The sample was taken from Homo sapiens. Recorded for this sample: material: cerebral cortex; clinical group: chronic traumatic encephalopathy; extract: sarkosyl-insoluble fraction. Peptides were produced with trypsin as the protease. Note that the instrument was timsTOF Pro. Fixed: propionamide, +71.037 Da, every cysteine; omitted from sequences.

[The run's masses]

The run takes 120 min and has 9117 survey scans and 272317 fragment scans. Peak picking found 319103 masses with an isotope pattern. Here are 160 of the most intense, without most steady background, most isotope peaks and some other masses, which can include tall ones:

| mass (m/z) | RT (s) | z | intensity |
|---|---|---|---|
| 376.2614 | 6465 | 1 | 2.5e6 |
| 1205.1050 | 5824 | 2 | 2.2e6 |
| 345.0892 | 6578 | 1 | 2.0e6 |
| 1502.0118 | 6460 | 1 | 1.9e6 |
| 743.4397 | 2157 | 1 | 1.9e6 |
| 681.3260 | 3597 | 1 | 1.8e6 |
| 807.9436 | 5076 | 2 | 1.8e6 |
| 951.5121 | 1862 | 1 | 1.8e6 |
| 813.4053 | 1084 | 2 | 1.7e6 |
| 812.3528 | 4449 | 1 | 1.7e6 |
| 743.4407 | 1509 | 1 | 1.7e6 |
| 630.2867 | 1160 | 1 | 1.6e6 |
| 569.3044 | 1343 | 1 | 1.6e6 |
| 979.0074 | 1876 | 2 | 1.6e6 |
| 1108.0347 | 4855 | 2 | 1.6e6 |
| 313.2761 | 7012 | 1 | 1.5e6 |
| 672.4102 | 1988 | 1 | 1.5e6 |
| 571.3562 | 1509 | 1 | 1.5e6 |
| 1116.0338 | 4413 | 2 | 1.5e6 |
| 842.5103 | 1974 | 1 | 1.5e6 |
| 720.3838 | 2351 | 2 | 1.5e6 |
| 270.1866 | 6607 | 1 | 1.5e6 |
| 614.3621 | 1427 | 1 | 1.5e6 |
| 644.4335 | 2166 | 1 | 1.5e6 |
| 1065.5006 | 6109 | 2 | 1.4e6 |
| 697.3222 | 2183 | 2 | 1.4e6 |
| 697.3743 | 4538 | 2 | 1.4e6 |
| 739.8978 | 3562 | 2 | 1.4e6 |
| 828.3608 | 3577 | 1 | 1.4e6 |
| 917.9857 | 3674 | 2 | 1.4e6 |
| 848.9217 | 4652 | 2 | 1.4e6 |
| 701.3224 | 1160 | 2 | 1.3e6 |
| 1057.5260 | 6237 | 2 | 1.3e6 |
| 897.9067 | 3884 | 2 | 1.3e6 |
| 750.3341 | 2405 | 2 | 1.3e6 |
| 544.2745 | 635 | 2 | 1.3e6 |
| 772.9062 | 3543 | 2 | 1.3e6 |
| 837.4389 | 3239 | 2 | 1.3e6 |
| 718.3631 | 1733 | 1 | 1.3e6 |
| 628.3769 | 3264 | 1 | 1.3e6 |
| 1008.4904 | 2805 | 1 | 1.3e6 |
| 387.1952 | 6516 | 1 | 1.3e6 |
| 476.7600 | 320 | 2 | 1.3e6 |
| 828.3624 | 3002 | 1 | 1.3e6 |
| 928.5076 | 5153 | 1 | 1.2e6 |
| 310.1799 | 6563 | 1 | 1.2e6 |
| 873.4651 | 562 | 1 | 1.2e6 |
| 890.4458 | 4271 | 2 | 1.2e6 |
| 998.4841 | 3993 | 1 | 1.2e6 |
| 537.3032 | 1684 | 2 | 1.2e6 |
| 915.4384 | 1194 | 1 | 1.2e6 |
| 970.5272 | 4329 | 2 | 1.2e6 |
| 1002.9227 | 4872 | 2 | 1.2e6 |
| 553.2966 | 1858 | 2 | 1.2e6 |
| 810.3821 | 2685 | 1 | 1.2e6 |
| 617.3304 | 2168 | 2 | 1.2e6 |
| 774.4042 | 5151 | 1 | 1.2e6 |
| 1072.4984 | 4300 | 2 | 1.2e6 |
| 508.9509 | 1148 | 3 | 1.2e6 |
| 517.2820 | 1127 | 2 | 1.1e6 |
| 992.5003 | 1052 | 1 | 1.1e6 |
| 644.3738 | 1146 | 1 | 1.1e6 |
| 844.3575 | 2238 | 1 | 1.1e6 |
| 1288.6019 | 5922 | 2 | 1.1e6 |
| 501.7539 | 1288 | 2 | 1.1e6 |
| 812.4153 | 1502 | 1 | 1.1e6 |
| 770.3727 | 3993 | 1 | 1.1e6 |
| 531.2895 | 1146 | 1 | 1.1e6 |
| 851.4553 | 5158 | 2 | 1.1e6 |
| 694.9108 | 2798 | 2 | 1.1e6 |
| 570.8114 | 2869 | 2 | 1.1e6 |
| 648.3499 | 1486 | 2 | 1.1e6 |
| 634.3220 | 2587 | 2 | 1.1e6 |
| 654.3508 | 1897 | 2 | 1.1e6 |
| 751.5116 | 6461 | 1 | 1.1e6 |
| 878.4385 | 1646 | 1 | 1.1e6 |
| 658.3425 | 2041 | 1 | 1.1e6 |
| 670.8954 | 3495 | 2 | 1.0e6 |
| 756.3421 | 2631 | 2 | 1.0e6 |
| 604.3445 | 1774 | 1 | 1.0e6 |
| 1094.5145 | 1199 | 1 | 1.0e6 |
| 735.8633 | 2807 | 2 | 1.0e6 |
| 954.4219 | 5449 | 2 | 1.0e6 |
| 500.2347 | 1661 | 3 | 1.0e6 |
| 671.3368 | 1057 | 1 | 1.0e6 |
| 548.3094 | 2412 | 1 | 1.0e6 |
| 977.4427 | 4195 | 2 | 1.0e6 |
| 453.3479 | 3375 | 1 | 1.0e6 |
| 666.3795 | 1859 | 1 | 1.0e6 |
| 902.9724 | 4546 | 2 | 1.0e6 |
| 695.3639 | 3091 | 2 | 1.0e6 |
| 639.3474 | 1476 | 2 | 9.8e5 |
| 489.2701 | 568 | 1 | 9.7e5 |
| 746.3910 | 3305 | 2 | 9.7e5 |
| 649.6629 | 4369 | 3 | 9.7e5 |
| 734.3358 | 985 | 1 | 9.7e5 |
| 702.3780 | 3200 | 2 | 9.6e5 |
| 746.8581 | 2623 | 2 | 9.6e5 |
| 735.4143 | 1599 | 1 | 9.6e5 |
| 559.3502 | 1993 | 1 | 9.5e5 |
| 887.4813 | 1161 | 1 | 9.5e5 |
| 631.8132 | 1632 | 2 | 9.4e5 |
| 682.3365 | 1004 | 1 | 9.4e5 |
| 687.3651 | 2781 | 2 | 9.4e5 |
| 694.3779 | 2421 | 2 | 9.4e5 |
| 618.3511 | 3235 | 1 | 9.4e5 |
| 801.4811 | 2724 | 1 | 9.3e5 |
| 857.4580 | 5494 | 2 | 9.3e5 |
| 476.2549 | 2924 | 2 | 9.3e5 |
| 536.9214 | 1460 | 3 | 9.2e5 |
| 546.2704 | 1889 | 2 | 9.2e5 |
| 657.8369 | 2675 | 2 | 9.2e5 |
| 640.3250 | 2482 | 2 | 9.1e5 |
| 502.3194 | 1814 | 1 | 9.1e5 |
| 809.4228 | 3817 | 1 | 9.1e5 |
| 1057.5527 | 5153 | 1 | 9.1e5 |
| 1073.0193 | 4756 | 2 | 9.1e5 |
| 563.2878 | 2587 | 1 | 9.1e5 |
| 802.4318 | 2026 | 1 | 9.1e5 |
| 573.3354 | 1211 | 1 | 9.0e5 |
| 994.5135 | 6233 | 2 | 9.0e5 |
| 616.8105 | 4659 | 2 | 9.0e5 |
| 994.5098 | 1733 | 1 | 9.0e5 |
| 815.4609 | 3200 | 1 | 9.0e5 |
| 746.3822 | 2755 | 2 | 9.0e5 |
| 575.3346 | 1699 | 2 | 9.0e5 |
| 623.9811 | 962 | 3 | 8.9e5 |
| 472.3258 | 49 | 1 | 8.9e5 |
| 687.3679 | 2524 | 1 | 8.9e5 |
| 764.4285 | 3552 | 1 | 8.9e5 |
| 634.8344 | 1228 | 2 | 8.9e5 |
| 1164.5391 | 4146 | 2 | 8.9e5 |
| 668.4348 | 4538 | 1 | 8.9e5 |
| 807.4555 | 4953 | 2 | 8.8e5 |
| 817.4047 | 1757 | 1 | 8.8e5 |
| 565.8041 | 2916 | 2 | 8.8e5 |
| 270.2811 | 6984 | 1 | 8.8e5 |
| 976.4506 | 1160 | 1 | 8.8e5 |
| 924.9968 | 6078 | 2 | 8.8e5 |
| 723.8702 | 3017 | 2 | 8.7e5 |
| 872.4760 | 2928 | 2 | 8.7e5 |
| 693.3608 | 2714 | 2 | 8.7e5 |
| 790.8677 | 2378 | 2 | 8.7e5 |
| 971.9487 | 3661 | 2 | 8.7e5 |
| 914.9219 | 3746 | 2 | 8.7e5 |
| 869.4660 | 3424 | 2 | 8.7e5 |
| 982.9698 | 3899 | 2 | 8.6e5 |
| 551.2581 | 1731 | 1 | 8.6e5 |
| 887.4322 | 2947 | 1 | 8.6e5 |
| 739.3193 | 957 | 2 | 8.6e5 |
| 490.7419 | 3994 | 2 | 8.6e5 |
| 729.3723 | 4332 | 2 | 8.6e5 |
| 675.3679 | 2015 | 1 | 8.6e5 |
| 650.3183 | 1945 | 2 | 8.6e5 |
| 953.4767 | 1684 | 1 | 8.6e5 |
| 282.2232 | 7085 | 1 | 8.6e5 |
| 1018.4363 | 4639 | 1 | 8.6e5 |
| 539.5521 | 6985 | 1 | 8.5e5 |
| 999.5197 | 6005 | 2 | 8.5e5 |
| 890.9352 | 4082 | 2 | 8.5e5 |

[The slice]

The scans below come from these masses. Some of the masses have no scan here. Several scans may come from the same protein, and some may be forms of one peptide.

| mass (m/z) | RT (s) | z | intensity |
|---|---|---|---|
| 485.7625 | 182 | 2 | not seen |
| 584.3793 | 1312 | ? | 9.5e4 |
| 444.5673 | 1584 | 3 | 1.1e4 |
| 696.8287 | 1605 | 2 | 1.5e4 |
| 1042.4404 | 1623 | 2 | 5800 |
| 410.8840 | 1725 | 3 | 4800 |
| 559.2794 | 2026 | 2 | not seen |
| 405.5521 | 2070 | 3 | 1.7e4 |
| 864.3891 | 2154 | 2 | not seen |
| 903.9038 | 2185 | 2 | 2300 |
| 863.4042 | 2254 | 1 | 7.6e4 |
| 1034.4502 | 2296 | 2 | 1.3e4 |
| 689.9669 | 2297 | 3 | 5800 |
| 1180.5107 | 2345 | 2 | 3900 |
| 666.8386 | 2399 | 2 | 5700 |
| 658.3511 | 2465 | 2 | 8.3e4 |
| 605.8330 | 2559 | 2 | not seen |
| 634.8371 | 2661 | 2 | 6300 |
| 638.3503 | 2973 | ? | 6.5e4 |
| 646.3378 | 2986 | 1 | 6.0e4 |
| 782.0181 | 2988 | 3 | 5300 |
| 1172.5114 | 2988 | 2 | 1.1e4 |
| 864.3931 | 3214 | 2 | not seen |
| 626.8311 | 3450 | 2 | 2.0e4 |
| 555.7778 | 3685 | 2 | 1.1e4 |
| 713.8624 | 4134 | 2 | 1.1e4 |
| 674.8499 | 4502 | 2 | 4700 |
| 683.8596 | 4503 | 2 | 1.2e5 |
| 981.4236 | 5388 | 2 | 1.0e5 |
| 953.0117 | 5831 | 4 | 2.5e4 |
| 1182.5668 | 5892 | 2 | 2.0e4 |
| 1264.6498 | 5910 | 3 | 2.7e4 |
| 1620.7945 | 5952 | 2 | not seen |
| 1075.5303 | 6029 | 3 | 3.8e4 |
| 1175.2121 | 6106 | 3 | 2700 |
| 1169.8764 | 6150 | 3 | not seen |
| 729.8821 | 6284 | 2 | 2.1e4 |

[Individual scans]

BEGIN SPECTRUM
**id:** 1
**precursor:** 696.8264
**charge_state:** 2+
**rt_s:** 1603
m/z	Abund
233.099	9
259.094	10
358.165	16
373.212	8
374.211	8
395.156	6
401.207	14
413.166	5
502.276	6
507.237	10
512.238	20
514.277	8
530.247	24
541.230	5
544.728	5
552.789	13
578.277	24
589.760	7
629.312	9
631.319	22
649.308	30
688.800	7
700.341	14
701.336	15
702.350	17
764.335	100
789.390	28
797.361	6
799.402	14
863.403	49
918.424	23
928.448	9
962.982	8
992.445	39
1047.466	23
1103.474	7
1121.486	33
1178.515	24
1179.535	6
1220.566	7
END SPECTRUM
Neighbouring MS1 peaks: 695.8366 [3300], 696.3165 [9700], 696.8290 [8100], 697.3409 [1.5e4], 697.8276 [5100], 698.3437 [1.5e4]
Marked peaks:
374.211: y_3
502.276: y_4
631.319: y_5
702.350: y_6
789.390: y_7
918.424: y_8
1047.466: y_9
1178.515: y_10
589.760: y_10++
Candidates:
#1 TLMEESAEQAQR | 99%

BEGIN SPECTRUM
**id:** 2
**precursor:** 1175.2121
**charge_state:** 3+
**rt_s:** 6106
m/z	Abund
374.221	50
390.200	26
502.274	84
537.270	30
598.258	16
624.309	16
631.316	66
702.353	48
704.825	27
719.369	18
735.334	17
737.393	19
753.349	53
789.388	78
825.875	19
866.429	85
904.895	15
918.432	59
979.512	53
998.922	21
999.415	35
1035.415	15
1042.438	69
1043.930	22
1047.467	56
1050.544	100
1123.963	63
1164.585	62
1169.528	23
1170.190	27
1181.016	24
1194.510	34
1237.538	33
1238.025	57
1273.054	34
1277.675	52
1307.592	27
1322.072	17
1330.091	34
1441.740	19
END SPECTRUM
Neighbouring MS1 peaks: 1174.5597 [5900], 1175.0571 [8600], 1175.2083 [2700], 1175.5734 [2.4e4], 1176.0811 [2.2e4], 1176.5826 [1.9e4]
Relative to scan 1, the neutral mass is about 2130.98 Da heavier. The peaks in common include that scan's y_3, y_4, y_5, y_6, y_7, y_8 and y_9.
Marked peaks:
374.221: y_3
502.274: y_4
631.316: y_5
702.353: y_6
789.388: y_7
918.432: y_8
1047.467: y_9
1194.510: y_10
1307.592: y_11
704.825: y_12++
825.875: y_14++
998.922: y_17++
1042.438: y_18++
1123.963: y_19++
1237.538: y_21++
1273.054: y_22++
390.200: b_3
537.270: b_4
624.309: b_5
753.349: b_6
866.429: b_7
979.512: b_8
1050.544: b_9
1164.585: b_10
1277.675: b_11
735.334: b_6-H2O
1169.528: p-NH3+++
999.415: y_17++ M+1
Candidates:
#1 EFIFSELLANLYSCGDQNTLM[Oxidation]EESAEQAQR | 99%

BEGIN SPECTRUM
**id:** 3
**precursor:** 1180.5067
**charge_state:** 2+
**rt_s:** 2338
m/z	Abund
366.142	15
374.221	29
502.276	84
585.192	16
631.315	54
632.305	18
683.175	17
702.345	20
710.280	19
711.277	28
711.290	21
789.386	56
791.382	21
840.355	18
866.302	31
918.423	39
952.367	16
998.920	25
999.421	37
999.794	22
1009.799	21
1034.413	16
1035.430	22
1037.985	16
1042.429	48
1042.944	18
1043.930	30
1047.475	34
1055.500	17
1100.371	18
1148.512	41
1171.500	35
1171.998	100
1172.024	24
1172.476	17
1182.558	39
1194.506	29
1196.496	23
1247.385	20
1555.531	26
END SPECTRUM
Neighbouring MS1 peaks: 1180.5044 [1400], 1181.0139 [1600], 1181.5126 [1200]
Compared with scan 2, the neutral mass is about 1163.62 Da lighter. The peaks in common include scan 2's y_5, y_6, y_7, y_8, y_9, y_10, y_17++ and y_18++.
Marked peaks:
374.221: y_3
502.276: y_4
631.315: y_5
702.345: y_6
789.386: y_7
918.423: y_8
1047.475: y_9
1194.506: y_10
998.920: y_17++
1042.429: y_18++
710.280: b_6
952.367: b_8
1035.430: b_9-H2O
1148.512: b_10-H2O
1171.500: p-H2O++
1171.998: p-NH3++
999.421: y_17++ M+1
Candidates:
#1 LYSCGDQNTLM[Oxidation]EESAEQAQR | 99%

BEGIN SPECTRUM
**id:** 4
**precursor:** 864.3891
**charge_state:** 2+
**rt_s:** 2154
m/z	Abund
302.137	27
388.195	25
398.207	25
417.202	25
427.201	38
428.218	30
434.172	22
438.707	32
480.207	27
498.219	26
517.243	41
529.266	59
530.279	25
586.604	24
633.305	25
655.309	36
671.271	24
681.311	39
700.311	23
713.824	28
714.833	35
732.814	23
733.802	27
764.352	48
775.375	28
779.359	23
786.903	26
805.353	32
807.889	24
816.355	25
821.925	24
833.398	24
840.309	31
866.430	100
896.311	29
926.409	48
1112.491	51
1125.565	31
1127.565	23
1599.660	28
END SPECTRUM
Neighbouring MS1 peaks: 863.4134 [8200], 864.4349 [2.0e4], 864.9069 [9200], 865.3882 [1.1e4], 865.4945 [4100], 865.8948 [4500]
Marked peaks:
926.409: y_7
1112.491: y_8
713.824: y_11++
302.137: b_3
529.266: b_5
805.353: y_13-NH3++
Candidates:
#1 TAENLSWYKDDEEK | 60%
#2 other | 40%

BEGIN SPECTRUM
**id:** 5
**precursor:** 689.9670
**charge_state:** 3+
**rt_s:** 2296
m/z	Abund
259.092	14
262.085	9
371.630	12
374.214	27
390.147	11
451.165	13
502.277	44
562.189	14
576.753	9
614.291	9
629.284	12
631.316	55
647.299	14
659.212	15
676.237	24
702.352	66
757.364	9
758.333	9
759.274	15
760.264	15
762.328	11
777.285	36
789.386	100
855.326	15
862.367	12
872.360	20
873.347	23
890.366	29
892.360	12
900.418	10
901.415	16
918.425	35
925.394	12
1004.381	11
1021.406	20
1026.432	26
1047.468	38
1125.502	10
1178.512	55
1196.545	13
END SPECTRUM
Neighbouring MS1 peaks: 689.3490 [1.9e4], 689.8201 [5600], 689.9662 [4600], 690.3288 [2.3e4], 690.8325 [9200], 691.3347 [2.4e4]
Compared with scan 1, this peptide measures about 675.24 Da heavier. The peaks in common include that scan's y_3, y_4, y_5, y_6, y_7, y_8, y_9 and y_10.
Marked peaks:
374.214: y_3
502.277: y_4
631.316: y_5
702.352: y_6
789.386: y_7
918.425: y_8
1047.468: y_9
1178.512: y_10
262.085: b_2
562.189: b_5
676.237: b_6
777.285: b_7
890.366: b_8
1021.406: b_9
614.291: y_5-NH3
900.418: y_8-H2O
659.212: b_6-NH3
759.274: b_7-H2O
760.264: b_7-NH3
872.360: b_8-H2O
873.347: b_8-NH3
1004.381: b_9-NH3
862.367: a_8
259.092: internal EE
Candidates:
#1 SCGDQNTLMEESAEQAQR | 99%

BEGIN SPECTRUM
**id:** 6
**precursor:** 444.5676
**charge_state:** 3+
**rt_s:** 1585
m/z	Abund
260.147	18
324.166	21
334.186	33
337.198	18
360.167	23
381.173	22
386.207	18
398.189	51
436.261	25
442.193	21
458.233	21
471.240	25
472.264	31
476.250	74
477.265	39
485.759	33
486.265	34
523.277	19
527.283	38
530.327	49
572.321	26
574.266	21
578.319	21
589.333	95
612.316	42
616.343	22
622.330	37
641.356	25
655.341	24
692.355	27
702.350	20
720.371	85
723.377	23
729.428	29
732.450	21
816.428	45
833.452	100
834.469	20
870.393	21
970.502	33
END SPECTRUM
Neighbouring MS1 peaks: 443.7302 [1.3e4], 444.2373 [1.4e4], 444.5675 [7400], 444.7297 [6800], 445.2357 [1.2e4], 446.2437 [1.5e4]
Marked peaks:
476.250: y_4
589.333: y_5
720.371: y_6
833.452: y_7
485.759: y_8++
612.316: b_5
970.502: b_8
458.233: y_4-H2O
702.350: y_6-H2O
816.428: y_7-NH3
334.186: a_3
486.265: y_8++ M+1
Candidates:
#1 TIM[Oxidation]HLMINNTK | 99%

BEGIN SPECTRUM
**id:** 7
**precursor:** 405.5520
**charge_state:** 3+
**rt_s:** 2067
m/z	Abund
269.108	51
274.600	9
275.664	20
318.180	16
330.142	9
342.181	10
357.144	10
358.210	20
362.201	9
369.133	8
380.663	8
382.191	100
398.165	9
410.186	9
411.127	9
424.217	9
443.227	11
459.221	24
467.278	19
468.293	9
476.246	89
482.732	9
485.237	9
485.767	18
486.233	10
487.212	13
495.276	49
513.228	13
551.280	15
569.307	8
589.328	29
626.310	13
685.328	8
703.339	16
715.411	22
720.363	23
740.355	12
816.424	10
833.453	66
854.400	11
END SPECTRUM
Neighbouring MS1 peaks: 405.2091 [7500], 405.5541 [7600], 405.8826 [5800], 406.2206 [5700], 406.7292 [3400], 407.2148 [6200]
Relative to scan 6, this peptide measures about 117.05 Da lighter. Shared peaks include that scan's y_4, y_5, y_6, y_7 and y_8++. Moved by the same mass: scan 6's b_5 to 495.276 (b_4 here).
Marked peaks:
362.201: y_3
476.246: y_4
589.328: y_5
720.363: y_6
833.453: y_7
485.767: y_8++
551.280: y_9++
382.191: b_3
495.276: b_4
626.310: b_5
459.221: y_4-NH3
703.339: y_6-NH3
816.424: y_7-NH3
467.278: a_4
269.108: internal MH
330.142: internal NNT
443.227: internal INNT
513.228: internal MHLM
Candidates:
#1 IMHLMINNTK | 99%

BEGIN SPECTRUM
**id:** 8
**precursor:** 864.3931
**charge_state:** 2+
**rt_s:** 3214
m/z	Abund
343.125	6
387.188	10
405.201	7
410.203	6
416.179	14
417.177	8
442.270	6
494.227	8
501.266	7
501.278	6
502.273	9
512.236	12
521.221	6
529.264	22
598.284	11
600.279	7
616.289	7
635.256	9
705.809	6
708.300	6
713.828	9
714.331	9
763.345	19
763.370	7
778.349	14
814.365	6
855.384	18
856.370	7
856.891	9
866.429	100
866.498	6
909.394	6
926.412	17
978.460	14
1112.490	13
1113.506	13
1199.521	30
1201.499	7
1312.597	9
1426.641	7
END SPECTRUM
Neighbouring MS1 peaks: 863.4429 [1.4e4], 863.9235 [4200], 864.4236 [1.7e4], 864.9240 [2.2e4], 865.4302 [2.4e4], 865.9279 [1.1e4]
Marked peaks:
405.201: y_3
635.256: y_5
763.345: y_6
926.412: y_7
1112.490: y_8
1199.521: y_9
1312.597: y_10
1426.641: y_11
713.828: y_11++
778.349: y_12++
416.179: b_4
529.264: b_5
616.289: b_6
387.188: y_3-H2O
909.394: y_7-NH3
512.236: b_5-NH3
598.284: b_6-H2O
501.266: a_5
855.384: p-H2O++
714.331: y_11++ M+1
Candidates:
#1 TAENLSWYKDDEEK | 99%

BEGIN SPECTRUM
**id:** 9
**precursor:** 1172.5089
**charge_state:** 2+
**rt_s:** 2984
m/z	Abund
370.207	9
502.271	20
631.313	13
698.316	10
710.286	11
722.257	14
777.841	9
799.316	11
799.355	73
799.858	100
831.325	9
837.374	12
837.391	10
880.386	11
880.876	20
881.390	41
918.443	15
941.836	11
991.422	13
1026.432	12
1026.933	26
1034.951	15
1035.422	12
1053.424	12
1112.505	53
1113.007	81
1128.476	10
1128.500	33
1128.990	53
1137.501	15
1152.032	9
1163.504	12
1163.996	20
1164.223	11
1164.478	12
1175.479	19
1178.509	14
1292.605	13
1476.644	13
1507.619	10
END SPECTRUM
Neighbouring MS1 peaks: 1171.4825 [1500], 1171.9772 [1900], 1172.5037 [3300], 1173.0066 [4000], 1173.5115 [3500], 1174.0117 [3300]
Relative to scan 3, this peptide measures about 16.00 Da lighter. The peaks in common include scan 3's b_6, y_4, y_5 and y_8. Shifted by that mass: that scan's y_10 to 1178.509.
Marked peaks:
502.271: y_4
631.313: y_5
918.443: y_8
1178.509: y_10
710.286: b_6
1053.424: b_9
1035.422: b_9-H2O
1163.504: p-H2O++
1163.996: p-NH3++
Candidates:
#1 LYSCGDQNTLMEESAEQAQR | 85%
#2 other | 15%

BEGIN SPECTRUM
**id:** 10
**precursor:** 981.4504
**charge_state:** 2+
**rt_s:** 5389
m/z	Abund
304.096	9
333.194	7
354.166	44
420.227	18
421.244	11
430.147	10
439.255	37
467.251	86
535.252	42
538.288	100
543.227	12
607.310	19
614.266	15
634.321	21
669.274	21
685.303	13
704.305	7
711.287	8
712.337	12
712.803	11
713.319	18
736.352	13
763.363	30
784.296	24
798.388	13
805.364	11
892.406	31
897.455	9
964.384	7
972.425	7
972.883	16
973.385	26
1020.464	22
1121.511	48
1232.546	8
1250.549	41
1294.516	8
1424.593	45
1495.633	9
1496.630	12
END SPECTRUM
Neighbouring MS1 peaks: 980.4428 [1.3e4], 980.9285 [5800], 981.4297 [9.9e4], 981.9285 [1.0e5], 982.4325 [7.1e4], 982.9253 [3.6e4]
Marked peaks:
333.194: y_2
420.227: y_3
535.252: y_4
634.321: y_5
763.363: y_6
892.406: y_7
1020.464: y_8
1121.511: y_9
1250.549: y_10
1424.593: y_11
712.803: y_11++
1495.633: y_12
354.166: b_3
467.251: b_4
538.288: b_5
712.337: b_6
1232.546: y_10-H2O
439.255: a_4
304.096: internal CE
1496.630: y_12 M+1
Candidates:
#1 [Gln->pyro-Glu]-QLELACETQEEVDSWK | 99%

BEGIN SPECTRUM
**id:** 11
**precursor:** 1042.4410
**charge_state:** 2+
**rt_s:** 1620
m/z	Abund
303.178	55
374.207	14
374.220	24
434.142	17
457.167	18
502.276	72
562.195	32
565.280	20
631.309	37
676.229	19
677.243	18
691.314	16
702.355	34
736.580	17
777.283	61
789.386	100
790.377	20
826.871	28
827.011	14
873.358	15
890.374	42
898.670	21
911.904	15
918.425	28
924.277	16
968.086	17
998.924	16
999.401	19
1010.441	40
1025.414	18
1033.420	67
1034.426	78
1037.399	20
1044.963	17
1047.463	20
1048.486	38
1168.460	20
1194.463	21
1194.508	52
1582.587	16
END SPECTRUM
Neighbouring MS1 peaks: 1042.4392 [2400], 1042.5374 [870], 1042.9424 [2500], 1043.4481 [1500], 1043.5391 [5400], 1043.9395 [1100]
Relative to scan 5, this peptide measures about 15.99 Da heavier. The peaks in common include that scan's b_8, y_3, y_4, y_5, y_6, y_7, y_8 and y_9. Shifted by that mass: that scan's b_9 to 1037.399, y_10 to 1194.508.
Marked peaks:
303.178: y_2
374.220: y_3
502.276: y_4
631.309: y_5
702.355: y_6
789.386: y_7
918.425: y_8
1047.463: y_9
1194.508: y_10
911.904: y_16++
998.924: y_17++
434.142: b_4
562.195: b_5
676.229: b_6
777.283: b_7
890.374: b_8
1037.399: b_9
1582.587: b_14
1010.441: p-CH4SO++
1033.420: p-H2O++
Candidates:
#1 SCGDQNTLM[Oxidation]EESAEQAQR | 99%

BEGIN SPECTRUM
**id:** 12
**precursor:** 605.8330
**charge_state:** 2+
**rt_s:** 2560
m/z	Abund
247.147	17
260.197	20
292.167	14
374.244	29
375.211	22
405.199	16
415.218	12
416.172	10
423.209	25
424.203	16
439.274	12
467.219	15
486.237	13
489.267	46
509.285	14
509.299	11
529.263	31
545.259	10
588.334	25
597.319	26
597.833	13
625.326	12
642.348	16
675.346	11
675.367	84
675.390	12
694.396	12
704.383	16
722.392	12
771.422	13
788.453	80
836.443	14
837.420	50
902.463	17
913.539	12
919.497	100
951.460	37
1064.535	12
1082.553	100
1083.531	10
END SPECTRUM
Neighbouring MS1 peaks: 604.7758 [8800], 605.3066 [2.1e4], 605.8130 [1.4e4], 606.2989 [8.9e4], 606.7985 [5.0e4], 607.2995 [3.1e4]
Marked peaks:
260.197: y_2
374.244: y_3
489.267: y_4
588.334: y_5
675.367: y_6
788.453: y_7
919.497: y_8
1082.553: y_9
292.167: b_2
423.209: b_3
722.392: b_6
837.420: b_7
951.460: b_8
1064.535: b_9
771.422: y_7-NH3
902.463: y_8-NH3
405.199: b_3-H2O
704.383: b_6-H2O
694.396: a_6
597.319: p-NH3++
415.218: internal LSVD
Candidates:
#1 KYMLSVDNLK | 99%

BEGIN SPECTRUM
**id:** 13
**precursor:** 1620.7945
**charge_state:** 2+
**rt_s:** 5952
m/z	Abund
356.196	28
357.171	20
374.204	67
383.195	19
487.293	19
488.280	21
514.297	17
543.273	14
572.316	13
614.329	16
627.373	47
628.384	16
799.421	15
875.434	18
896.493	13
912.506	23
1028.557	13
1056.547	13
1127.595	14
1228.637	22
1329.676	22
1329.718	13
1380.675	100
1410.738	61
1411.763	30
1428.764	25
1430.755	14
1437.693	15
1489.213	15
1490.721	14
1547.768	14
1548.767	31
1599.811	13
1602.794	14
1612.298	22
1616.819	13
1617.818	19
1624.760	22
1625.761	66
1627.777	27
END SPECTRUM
Marked peaks:
374.204: y_3
487.293: y_4
875.434: y_7
1380.675: y_12
1624.760: y_14
514.297: b_5
627.373: b_6
799.421: b_8
912.506: b_9
1127.595: b_11
1228.637: b_12
1329.676: b_13
1428.764: b_14
1616.819: b_16
356.196: y_3-H2O
357.171: y_3-NH3
383.195: b_4-H2O
1410.738: b_14-H2O
1599.811: b_16-NH3
1612.298: p-NH3++
1617.818: b_16 M+1
Candidates:
#1 EALSIIGDINTTTVSTPM[Oxidation]PPPVDDSWLQVQ | 80%
#2 EALSIIGDINTTTVSTP[Oxidation]MPPPVDDSWLQVQ | 10%

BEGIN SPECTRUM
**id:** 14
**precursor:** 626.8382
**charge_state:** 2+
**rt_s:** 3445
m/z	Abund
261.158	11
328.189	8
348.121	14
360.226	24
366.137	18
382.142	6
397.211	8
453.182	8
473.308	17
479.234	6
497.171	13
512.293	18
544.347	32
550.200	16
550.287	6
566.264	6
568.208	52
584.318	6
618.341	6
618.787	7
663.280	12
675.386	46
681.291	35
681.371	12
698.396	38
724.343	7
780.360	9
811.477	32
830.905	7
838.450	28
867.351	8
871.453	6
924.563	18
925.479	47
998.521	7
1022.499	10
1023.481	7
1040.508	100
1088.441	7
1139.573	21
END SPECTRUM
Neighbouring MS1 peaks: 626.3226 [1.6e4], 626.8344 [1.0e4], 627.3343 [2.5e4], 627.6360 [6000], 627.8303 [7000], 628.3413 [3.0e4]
Marked peaks:
261.158: y_2
360.226: y_3
473.308: y_4
544.347: y_5
675.386: y_6
838.450: y_7
925.479: y_8
1040.508: y_9
1139.573: y_10
328.189: b_3
780.360: b_7
1022.499: y_9-H2O
1023.481: y_9-NH3
397.211: b_4-H2O
382.142: internal SYM
453.182: internal SYMA
479.234: internal YMAI
497.171: internal DSYM
Candidates:
#1 LVDSYMAIVNK | 99%

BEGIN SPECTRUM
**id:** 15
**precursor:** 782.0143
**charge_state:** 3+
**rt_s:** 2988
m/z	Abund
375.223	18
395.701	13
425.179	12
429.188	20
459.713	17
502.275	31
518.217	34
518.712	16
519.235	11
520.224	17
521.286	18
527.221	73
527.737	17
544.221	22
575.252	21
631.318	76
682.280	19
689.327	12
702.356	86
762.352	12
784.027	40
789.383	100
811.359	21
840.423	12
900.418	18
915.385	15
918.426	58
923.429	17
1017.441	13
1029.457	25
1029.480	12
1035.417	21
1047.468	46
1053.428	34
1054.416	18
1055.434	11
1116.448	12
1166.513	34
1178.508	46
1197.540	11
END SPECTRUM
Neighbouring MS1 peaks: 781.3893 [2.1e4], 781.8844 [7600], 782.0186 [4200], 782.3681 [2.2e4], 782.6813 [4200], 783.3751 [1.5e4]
The same neutral mass as scan 9, at another charge and at about the same time. Shared peaks include scan 9's b_9, y_4, y_5, y_8 and y_10.
Marked peaks:
502.275: y_4
631.318: y_5
702.356: y_6
789.383: y_7
918.426: y_8
459.713: y_8++
1047.468: y_9
1178.508: y_10
1053.428: b_9
1166.513: b_10
900.418: y_8-H2O
1029.457: y_9-H2O
520.224: b_4-H2O
1035.417: b_9-H2O
Candidates:
#1 LYSCGDQNTLMEESAEQAQR | 90%

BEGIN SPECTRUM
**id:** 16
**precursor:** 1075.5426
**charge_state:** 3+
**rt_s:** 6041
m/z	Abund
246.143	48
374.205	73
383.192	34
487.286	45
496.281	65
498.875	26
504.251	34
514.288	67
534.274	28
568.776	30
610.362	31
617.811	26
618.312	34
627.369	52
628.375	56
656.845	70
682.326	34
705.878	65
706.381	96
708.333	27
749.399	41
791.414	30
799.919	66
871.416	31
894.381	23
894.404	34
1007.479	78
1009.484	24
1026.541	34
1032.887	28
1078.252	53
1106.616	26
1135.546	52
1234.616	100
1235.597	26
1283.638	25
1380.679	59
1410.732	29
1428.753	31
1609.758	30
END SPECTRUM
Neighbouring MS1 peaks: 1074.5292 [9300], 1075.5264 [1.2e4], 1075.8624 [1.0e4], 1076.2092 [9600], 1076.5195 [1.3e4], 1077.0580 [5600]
Marked peaks:
246.143: y_2
374.205: y_3
487.286: y_4
1283.638: y_11
1380.679: y_12
514.288: b_5
627.369: b_6
1026.541: b_10
1428.753: b_14
383.192: b_4-H2O
496.281: b_5-H2O
1410.732: b_14-H2O
Candidates:
#1 EALSIIGDINTTTVSTPMPPPVDDSWLQVQ | 90%

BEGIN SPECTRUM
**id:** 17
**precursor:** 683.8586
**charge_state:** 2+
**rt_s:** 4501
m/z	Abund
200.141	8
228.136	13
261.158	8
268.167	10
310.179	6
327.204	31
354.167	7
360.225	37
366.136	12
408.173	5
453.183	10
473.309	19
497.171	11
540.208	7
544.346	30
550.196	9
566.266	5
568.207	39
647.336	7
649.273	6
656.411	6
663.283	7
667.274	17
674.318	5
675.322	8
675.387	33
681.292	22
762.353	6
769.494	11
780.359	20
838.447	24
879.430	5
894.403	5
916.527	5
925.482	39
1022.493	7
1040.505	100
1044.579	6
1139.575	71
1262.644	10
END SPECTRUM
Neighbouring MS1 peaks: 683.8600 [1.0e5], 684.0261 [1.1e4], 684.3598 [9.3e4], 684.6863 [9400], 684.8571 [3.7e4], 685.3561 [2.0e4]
Relative to scan 14, the neutral mass is about 114.04 Da heavier. Recurring here: that scan's y_3, y_4, y_5, y_6, y_7, y_8, y_9 and y_10. Moved by the same mass: scan 14's b_7 to 894.403 (b_8 here).
Marked peaks:
261.158: y_2
360.225: y_3
473.309: y_4
544.346: y_5
675.387: y_6
838.447: y_7
925.482: y_8
1040.505: y_9
1139.575: y_10
228.136: b_2
327.204: b_3
894.403: b_8
1022.493: y_9-H2O
310.179: b_3-NH3
674.318: b_6-H2O
200.141: a_2
453.183: internal SYMA
497.171: internal DSYM
Candidates:
#1 NLVDSYMAIVNK | 99%

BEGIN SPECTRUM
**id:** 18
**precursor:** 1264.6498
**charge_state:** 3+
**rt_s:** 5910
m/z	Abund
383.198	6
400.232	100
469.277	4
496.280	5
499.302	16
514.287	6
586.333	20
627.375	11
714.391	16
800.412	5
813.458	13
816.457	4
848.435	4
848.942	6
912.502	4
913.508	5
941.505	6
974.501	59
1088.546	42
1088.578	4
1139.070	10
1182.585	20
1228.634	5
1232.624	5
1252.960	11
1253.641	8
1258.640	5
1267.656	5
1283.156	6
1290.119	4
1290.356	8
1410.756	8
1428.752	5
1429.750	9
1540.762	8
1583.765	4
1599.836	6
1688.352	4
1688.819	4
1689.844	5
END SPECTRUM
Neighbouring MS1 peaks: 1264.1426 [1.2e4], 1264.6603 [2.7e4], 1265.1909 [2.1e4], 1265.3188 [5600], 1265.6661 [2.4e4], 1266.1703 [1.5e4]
Compared with scan 16, this peptide measures about 567.32 Da heavier. Recurring here: scan 16's b_5, b_6 and b_14. Shifted by that mass: that scan's y_2 to 813.458 (y_8 here), y_3 to 941.505 (y_9 here).
Marked peaks:
400.232: y_4
499.302: y_5
586.333: y_6
714.391: y_7
813.458: y_8
941.505: y_9
974.501: y_18++
1088.546: y_20++
1139.070: y_21++
1182.585: y_22++
514.287: b_5
627.375: b_6
912.502: b_9
1228.634: b_12
1428.752: b_14
1540.762: y_14-NH3
383.198: b_4-H2O
496.280: b_5-H2O
1410.756: b_14-H2O
1599.836: b_16-NH3
1258.640: p-H2O+++
469.277: internal LQVQ
Candidates:
#1 EALSIIGDINTTTVSTPMPPPVDDSWLQVQSVPAGR | 90%

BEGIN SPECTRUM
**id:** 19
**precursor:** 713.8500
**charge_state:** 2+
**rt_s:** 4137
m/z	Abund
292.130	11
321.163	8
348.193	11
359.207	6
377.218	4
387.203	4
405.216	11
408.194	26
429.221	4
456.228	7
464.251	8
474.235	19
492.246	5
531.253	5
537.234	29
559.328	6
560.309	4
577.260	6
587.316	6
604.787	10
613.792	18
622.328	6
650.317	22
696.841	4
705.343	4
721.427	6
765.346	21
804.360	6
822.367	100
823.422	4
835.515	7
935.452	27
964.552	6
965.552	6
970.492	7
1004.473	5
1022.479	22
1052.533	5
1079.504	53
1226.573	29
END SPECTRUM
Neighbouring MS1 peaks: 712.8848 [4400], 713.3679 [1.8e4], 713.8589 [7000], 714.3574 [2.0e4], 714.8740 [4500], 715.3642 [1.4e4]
Marked peaks:
321.163: y_2
408.194: y_3
537.234: y_4
650.317: y_5
765.346: y_6
822.367: y_7
935.452: y_8
1022.479: y_9
1079.504: y_10
1226.573: y_11
613.792: y_11++
348.193: b_3
405.216: b_4
492.246: b_5
804.360: y_7-H2O
1004.473: y_9-H2O
531.253: y_10-H2O++
604.787: y_11-H2O++
387.203: b_4-H2O
474.235: b_5-H2O
587.316: b_6-H2O
377.218: a_4
464.251: a_5
705.343: p-NH3++
292.130: internal FGS
Candidates:
#1 SLFGSIGDIESCK | 99%

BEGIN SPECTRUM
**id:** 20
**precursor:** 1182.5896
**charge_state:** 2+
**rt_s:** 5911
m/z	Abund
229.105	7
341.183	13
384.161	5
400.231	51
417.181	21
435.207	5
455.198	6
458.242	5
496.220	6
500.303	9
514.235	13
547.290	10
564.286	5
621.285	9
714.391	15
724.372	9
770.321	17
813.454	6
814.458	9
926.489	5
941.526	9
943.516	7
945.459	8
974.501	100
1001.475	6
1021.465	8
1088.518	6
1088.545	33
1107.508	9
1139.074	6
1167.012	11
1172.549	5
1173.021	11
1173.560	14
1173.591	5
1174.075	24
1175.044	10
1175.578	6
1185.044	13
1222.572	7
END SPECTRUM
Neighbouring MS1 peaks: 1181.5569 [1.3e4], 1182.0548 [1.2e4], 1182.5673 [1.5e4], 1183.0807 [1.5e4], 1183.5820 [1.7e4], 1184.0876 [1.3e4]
Compared with scan 18, the neutral mass is about 1427.76 Da lighter. The peaks in common include scan 18's y_4, y_7, y_8, y_9, y_18++, y_20++ and y_21++.
Marked peaks:
400.231: y_4
714.391: y_7
813.454: y_8
941.526: y_9
974.501: y_18++
1088.545: y_20++
1139.074: y_21++
417.181: b_4
514.235: b_5
496.220: b_5-H2O
1173.591: p-H2O++
1174.075: p-NH3++
621.285: internal PPPVDD
Candidates:
#1 STPMPPPVDDSWLQVQSVPAGR | 90%

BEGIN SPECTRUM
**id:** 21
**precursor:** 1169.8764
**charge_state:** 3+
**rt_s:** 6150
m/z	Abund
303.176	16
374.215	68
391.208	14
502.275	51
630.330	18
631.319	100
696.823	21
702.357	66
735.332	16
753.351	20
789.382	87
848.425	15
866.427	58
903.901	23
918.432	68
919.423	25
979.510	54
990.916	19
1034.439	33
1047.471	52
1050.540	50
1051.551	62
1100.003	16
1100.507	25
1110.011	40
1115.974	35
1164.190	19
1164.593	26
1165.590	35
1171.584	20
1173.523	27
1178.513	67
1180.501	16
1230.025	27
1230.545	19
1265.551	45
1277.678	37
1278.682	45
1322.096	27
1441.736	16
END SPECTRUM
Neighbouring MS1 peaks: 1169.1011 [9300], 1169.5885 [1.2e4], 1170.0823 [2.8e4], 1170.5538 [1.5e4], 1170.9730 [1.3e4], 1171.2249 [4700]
Compared with scan 2, this peptide measures about 16.01 Da lighter. Recurring here: scan 2's b_11, y_3, y_4, y_5, y_6, y_7, y_8 and y_9. Shifted by that mass, divided by the ion's charge: that scan's y_10 to 1178.513, y_12++ to 696.823, y_17++ to 990.916, y_18++ to 1034.439, y_19++ to 1115.974.
Marked peaks:
303.176: y_2
374.215: y_3
502.275: y_4
631.319: y_5
702.357: y_6
789.382: y_7
918.432: y_8
1047.471: y_9
1178.513: y_10
696.823: y_12++
903.901: y_16++
990.916: y_17++
1034.439: y_18++
1115.974: y_19++
753.351: b_6
866.427: b_7
979.510: b_8
1050.540: b_9
1164.593: b_10
1277.678: b_11
735.332: b_6-H2O
848.425: b_7-H2O
1164.190: p-NH3+++
1051.551: b_9 M+1
1165.590: b_10 M+1
1278.682: b_11 M+1
Candidates:
#1 EFIFSELLANLYSCGDQNTLMEESAEQAQR | 99%

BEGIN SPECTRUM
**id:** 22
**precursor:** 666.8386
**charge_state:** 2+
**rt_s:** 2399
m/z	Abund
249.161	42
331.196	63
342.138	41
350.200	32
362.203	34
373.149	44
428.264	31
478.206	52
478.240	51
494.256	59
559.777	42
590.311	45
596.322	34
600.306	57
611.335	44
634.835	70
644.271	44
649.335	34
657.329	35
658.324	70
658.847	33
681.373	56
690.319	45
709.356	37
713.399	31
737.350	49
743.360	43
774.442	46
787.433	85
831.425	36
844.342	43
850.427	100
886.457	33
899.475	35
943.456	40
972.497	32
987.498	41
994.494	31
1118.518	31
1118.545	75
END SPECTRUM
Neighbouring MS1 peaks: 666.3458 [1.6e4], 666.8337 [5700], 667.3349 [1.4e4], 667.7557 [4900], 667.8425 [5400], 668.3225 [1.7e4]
Marked peaks:
362.203: y_3
590.311: y_5
737.350: y_6
850.427: y_7
987.498: y_8
494.256: y_8++
1118.545: y_9
559.777: y_9++
596.322: b_5
743.360: b_6
634.835: p-CH4SO++
658.324: p-NH3++
Candidates:
#1 TIMHLM[Oxidation]IN[Deamidated]NTK | 90%

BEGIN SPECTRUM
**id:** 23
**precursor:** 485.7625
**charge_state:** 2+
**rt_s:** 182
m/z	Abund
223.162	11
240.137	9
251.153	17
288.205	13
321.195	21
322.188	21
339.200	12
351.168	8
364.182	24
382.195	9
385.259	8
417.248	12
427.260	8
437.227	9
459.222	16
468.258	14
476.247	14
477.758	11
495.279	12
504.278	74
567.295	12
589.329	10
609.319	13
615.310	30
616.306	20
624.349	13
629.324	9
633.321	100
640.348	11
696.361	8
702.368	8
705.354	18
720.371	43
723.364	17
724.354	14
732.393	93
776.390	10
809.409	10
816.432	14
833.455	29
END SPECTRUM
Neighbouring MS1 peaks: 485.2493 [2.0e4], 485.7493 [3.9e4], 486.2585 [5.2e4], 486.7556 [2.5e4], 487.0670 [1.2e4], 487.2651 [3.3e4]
Compared with scan 7, this peptide measures about 244.12 Da lighter. Shared peaks include that scan's y_4, y_5, y_6 and y_7. Shifted by that mass: scan 7's b_4 to 251.153 (b_2 here), b_5 to 382.195 (b_3 here).
Marked peaks:
476.247: y_4
589.329: y_5
720.371: y_6
833.455: y_7
251.153: b_2
382.195: b_3
495.279: b_4
609.319: b_5
723.364: b_6
459.222: y_4-NH3
702.368: y_6-H2O
816.432: y_7-NH3
364.182: b_3-H2O
705.354: b_6-H2O
Candidates:
#1 HLMINNTK | 99%

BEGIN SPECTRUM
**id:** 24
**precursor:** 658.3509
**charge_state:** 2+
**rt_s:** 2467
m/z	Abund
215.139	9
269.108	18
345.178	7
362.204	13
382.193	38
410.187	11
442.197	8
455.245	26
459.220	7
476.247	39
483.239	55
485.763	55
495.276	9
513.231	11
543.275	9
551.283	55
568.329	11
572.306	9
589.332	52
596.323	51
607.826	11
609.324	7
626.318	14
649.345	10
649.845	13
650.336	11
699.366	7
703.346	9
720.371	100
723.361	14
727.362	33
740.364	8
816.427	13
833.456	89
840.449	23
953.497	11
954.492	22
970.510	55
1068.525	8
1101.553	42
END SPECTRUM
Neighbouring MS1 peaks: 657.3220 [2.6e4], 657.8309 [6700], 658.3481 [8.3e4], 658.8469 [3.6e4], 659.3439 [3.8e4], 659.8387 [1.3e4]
Against scan 6, this peptide measures about 15.99 Da lighter. Recurring here: that scan's y_4, y_5, y_6, y_7 and y_8++. Shifted by that mass: that scan's b_5 to 596.323, b_8 to 954.492.
Marked peaks:
362.204: y_3
476.247: y_4
589.332: y_5
720.371: y_6
833.456: y_7
970.510: y_8
485.763: y_8++
1101.553: y_9
551.283: y_9++
607.826: y_10++
215.139: b_2
483.239: b_4
596.323: b_5
727.362: b_6
840.449: b_7
954.492: b_8
1068.525: b_9
345.178: y_3-NH3
459.220: y_4-NH3
572.306: y_5-NH3
703.346: y_6-NH3
816.427: y_7-NH3
953.497: y_8-NH3
455.245: a_4
568.329: a_5
699.366: a_6
649.345: p-H2O++
269.108: internal MH
382.193: internal IMH
495.276: internal IMHL
513.231: internal MHLM
649.845: p-H2O++ M+1
Candidates:
#1 TIMHLMINNTK | 99%

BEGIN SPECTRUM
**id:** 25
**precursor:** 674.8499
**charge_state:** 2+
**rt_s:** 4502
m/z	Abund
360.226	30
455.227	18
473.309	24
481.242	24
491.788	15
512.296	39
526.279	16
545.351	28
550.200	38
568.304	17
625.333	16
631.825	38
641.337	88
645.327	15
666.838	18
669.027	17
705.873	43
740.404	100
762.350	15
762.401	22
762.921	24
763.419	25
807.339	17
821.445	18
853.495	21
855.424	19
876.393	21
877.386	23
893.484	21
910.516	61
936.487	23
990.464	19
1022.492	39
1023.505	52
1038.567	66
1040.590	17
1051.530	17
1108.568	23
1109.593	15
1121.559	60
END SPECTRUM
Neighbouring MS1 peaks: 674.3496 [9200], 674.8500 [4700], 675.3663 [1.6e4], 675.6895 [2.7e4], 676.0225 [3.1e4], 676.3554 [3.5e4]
Marked peaks:
360.226: y_3
473.309: y_4
1022.492: y_9
1121.559: y_10
876.393: b_8
Candidates:
#1 NLVD[Dehydrated]SYMAIVNK | 20%
#2 NLVDS[Dehydrated]YMAIVNK | 20%
#3 other | 60%

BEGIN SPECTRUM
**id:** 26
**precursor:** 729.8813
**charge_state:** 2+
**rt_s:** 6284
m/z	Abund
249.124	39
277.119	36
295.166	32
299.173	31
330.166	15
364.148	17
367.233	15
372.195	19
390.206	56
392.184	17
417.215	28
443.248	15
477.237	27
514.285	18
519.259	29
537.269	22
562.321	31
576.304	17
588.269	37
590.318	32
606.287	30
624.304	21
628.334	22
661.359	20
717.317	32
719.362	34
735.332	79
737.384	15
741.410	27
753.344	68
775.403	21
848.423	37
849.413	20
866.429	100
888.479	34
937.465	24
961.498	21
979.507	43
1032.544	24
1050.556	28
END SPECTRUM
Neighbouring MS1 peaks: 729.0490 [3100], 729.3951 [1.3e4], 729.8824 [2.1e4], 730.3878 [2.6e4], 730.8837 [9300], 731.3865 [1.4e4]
Compared with scan 21, this peptide measures about 2048.86 Da lighter. Shared peaks include that scan's b_6, b_7, b_8 and b_9.
Marked peaks:
295.166: y_2
277.119: b_2
390.206: b_3
537.269: b_4
624.304: b_5
753.344: b_6
866.429: b_7
979.507: b_8
1050.556: b_9
392.184: y_3-NH3
576.304: y_5-NH3
372.195: b_3-H2O
519.259: b_4-H2O
606.287: b_5-H2O
735.332: b_6-H2O
848.423: b_7-H2O
961.498: b_8-H2O
1032.544: b_9-H2O
249.124: a_2
299.173: internal LAN
330.166: internal SEL
364.148: internal FSE
443.248: internal SELL
477.237: internal IFSE
Candidates:
#1 EFIFSELLANLY | 99%

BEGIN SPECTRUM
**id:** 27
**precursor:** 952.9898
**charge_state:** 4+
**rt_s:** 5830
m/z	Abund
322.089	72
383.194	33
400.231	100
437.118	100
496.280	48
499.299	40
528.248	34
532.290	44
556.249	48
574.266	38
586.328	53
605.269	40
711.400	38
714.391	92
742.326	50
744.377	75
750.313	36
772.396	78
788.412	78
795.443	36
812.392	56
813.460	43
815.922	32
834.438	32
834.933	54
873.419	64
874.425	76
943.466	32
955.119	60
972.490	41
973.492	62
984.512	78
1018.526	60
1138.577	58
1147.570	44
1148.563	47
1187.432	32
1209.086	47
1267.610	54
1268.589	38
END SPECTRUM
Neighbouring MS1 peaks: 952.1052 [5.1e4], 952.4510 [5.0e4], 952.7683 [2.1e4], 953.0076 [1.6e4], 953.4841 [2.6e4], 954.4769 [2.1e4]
Marked peaks:
400.231: y_4
499.299: y_5
586.328: y_6
714.391: y_7
813.460: y_8
795.443: y_8-H2O
383.194: b_4-H2O
496.280: b_5-H2O
Candidates:
#1 EALSIIGDINTTTVSTPM[Oxidation]PPPVDDSWLQVQSVPAGR picked at isotope +1 | 50%
#2 other | 50%

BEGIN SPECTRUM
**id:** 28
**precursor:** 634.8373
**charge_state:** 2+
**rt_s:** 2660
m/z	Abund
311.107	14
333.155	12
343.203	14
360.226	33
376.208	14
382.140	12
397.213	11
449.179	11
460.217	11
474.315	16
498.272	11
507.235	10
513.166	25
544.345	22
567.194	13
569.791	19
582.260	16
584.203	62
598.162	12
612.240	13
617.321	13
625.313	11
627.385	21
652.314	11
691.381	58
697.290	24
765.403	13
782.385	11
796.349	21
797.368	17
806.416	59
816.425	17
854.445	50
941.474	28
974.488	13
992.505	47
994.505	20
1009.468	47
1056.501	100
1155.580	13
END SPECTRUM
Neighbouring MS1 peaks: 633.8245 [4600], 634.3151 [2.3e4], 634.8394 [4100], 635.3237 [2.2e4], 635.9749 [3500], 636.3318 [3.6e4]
Compared with scan 14, the neutral mass is about 16.00 Da heavier. The peaks in common include scan 14's y_3 and y_5. Moved by the same mass: scan 14's b_7 to 796.349, y_6 to 691.381, y_7 to 854.445, y_8 to 941.474, y_9 to 1056.501.
Marked peaks:
360.226: y_3
544.345: y_5
691.381: y_6
854.445: y_7
941.474: y_8
1056.501: y_9
1155.580: y_10
796.349: b_7
627.385: y_6-CH4SO
992.505: y_9-CH4SO
397.213: b_4-H2O
513.166: internal DSYM[Oxidation]
Candidates:
#1 LVDSYM[Oxidation]AIVNK | 99%

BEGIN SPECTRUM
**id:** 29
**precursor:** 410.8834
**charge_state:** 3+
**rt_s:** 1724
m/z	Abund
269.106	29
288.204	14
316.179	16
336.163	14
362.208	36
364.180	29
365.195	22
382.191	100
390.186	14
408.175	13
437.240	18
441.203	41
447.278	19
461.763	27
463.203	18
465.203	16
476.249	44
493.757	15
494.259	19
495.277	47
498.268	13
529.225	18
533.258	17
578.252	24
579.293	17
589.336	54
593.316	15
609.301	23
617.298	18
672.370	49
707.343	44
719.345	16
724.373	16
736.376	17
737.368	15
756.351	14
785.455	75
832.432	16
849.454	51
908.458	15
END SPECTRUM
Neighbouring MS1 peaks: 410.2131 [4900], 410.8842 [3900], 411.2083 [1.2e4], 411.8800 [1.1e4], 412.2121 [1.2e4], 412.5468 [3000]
Compared with scan 7, this peptide measures about 15.99 Da heavier. Shared peaks include that scan's b_3, b_4, y_3, y_4 and y_5. Moved by the same mass, divided by the ion's charge: that scan's y_7 to 849.454, y_8++ to 493.757.
Marked peaks:
362.208: y_3
476.249: y_4
589.336: y_5
736.376: y_6
849.454: y_7
493.757: y_8++
382.191: b_3
495.277: b_4
672.370: y_6-CH4SO
719.345: y_6-NH3
785.455: y_7-CH4SO
832.432: y_7-NH3
461.763: y_8-CH4SO++
364.180: b_3-H2O
494.259: y_8++ M+1
Candidates:
#1 IMHLM[Oxidation]INNTK | 99%

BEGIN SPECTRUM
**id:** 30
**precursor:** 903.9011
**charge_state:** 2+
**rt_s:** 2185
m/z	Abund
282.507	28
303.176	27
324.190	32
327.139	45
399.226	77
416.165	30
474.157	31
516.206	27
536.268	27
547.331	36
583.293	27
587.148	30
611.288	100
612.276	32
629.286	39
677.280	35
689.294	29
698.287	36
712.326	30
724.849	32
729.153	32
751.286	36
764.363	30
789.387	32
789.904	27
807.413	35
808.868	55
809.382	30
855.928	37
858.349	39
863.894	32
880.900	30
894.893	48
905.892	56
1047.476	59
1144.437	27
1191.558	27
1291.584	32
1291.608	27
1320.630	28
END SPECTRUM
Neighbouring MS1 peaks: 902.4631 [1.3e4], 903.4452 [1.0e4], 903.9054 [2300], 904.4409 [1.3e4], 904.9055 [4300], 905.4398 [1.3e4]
Compared with scan 5, this peptide measures about 261.09 Da lighter. Recurring here: scan 5's y_7 and y_9. Moved by the same mass: scan 5's b_7 to 516.206 (b_5 here), b_8 to 629.286 (b_6 here).
Marked peaks:
303.176: y_2
789.387: y_7
1047.476: y_9
1291.584: y_11
516.206: b_5
629.286: b_6
808.868: y_14-H2O++
611.288: b_6-H2O
894.893: p-H2O++
Candidates:
#1 GDQNTLMEESAEQAQR | 65%
#2 other | 35%

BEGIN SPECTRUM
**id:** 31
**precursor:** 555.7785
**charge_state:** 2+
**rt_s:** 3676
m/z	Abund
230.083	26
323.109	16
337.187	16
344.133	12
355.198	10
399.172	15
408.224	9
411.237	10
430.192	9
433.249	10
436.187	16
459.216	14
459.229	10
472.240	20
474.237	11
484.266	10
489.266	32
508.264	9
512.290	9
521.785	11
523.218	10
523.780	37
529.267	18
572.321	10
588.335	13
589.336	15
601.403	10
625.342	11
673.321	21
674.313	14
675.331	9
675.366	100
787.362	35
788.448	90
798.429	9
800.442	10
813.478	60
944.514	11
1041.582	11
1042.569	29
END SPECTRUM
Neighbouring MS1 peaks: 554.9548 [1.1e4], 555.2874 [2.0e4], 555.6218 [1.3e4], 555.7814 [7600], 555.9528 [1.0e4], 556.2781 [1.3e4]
Relative to scan 12, this peptide measures about 100.11 Da lighter. Shared peaks include scan 12's y_4, y_5, y_6 and y_7. Shifted by that mass: scan 12's b_3 to 323.109 (b_2 here).
Marked peaks:
489.266: y_4
588.335: y_5
675.366: y_6
788.448: y_7
323.109: b_2
436.187: b_3
523.218: b_4
472.240: y_4-NH3
Candidates:
#1 [Formyl]-YMLSVDNLK | 85%
#2 other | 15%

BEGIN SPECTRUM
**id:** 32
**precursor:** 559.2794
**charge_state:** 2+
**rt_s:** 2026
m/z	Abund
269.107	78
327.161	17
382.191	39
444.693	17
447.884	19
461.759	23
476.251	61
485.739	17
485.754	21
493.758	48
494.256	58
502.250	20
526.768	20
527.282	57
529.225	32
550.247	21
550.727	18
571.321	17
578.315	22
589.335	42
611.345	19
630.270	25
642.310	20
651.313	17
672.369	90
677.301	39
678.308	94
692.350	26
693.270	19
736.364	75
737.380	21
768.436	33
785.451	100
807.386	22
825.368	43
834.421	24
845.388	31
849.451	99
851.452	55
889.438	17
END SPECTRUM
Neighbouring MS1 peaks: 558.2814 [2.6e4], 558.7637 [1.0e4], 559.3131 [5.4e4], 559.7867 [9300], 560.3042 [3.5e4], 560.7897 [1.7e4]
Against scan 29, this peptide measures about 113.08 Da lighter. The peaks in common include scan 29's y_4, y_5, y_6, y_7 and y_8++. Moved by the same mass: that scan's b_3 to 269.107 (b_2 here), b_4 to 382.191 (b_3 here).
Marked peaks:
476.251: y_4
589.335: y_5
736.364: y_6
849.451: y_7
493.758: y_8++
269.107: b_2
382.191: b_3
529.225: b_4
642.310: b_5
571.321: y_5-H2O
672.369: y_6-CH4SO
785.451: y_7-CH4SO
461.759: y_8-CH4SO++
578.315: b_5-CH4SO
527.282: p-CH4SO++
494.256: y_8++ M+1
Candidates:
#1 MHLM[Oxidation]INNTK | 99%

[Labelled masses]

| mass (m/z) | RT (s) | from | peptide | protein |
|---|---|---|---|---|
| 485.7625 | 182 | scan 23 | HLMINNTK | DNM1 (or a close relative) |
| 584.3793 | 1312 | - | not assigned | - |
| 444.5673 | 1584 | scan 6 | TIM[Oxidation]HLMINNTK | DNM1 (or a close relative) |
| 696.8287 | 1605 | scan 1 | TLMEESAEQAQR | DNM1 (or a close relative) |
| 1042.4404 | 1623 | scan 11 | SCGDQNTLM[Oxidation]EESAEQAQR | DNM1 |
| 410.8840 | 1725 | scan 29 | IMHLM[Oxidation]INNTK | DNM1 (or a close relative) |
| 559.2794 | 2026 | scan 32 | MHLM[Oxidation]INNTK | DNM1 (or a close relative) |
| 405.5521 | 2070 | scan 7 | IMHLMINNTK | DNM1 (or a close relative) |
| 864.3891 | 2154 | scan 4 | TAENLSWYKDDEEK (uncertain) | DNM1, if the peptide is right |
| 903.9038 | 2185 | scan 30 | GDQNTLMEESAEQAQR (uncertain) | DNM1, if the peptide is right |
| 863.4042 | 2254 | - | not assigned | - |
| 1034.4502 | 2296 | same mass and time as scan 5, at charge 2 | SCGDQNTLMEESAEQAQR | DNM1 |
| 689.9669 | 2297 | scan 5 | SCGDQNTLMEESAEQAQR | DNM1 |
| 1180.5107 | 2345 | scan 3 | LYSCGDQNTLM[Oxidation]EESAEQAQR | DNM1 |
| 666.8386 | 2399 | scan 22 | TIMHLM[Oxidation]IN[Deamidated]NTK | DNM1 (or a close relative) |
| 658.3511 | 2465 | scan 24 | TIMHLMINNTK | DNM1 (or a close relative) |
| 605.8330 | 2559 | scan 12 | KYMLSVDNLK | DNM1 |
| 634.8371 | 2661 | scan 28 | LVDSYM[Oxidation]AIVNK | DNM1 (or a close relative) |
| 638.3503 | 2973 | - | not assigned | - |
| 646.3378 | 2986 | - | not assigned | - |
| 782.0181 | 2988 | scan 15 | LYSCGDQNTLMEESAEQAQR | DNM1 |
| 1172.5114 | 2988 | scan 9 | LYSCGDQNTLMEESAEQAQR | DNM1 |
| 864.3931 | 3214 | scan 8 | TAENLSWYKDDEEK | DNM1 |
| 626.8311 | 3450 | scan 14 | LVDSYMAIVNK | DNM1 (or a close relative) |
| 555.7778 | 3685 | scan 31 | [Formyl]-YMLSVDNLK | DNM1 |
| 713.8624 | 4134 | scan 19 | SLFGSIGDIESCK | ELAVL3 |
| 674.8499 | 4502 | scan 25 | NLVD[Dehydrated]SYMAIVNK (only a guess) | DNM1 (or a close relative), if the peptide is right |
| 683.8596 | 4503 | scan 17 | NLVDSYMAIVNK | DNM1 (or a close relative) |
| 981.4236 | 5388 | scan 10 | [Gln->pyro-Glu]-QLELACETQEEVDSWK | DNM1 |
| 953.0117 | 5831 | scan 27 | EALSIIGDINTTTVSTPM[Oxidation]PPPVDDSWLQVQSVPAGR picked at isotope +1 (uncertain) | DNM1, if the peptide is right |
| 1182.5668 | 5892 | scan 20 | STPMPPPVDDSWLQVQSVPAGR | DNM1 |
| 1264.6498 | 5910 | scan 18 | EALSIIGDINTTTVSTPMPPPVDDSWLQVQSVPAGR | DNM1 |
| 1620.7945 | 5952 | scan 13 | EALSIIGDINTTTVSTPM[Oxidation]PPPVDDSWLQVQ (site uncertain) | DNM1 |
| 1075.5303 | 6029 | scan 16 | EALSIIGDINTTTVSTPMPPPVDDSWLQVQ | DNM1 |
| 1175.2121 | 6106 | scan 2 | EFIFSELLANLYSCGDQNTLM[Oxidation]EESAEQAQR | DNM1 |
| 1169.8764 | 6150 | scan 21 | EFIFSELLANLYSCGDQNTLMEESAEQAQR | DNM1 |
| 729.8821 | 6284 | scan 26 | EFIFSELLANLY | DNM1 (or a close relative) |

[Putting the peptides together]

- Scans 1, 2, 3, 5, 6, 7, 8, 9, 10, 11, 12, 13, 14, 15, 16, 17, 18, 20, 21, 22, 23, 24, 26, 28, 29, 31 and 32: 18 peptides of Dynamin-1 (DNM1, Q05193). These scans cover residues 546-559, 562-571, 602-617, 664-675, 684-724 and 737-772 of its 864 residues. 8 of the peptides could also come from a close relative. Scans 4, 25, 27 and 30 may belong here too.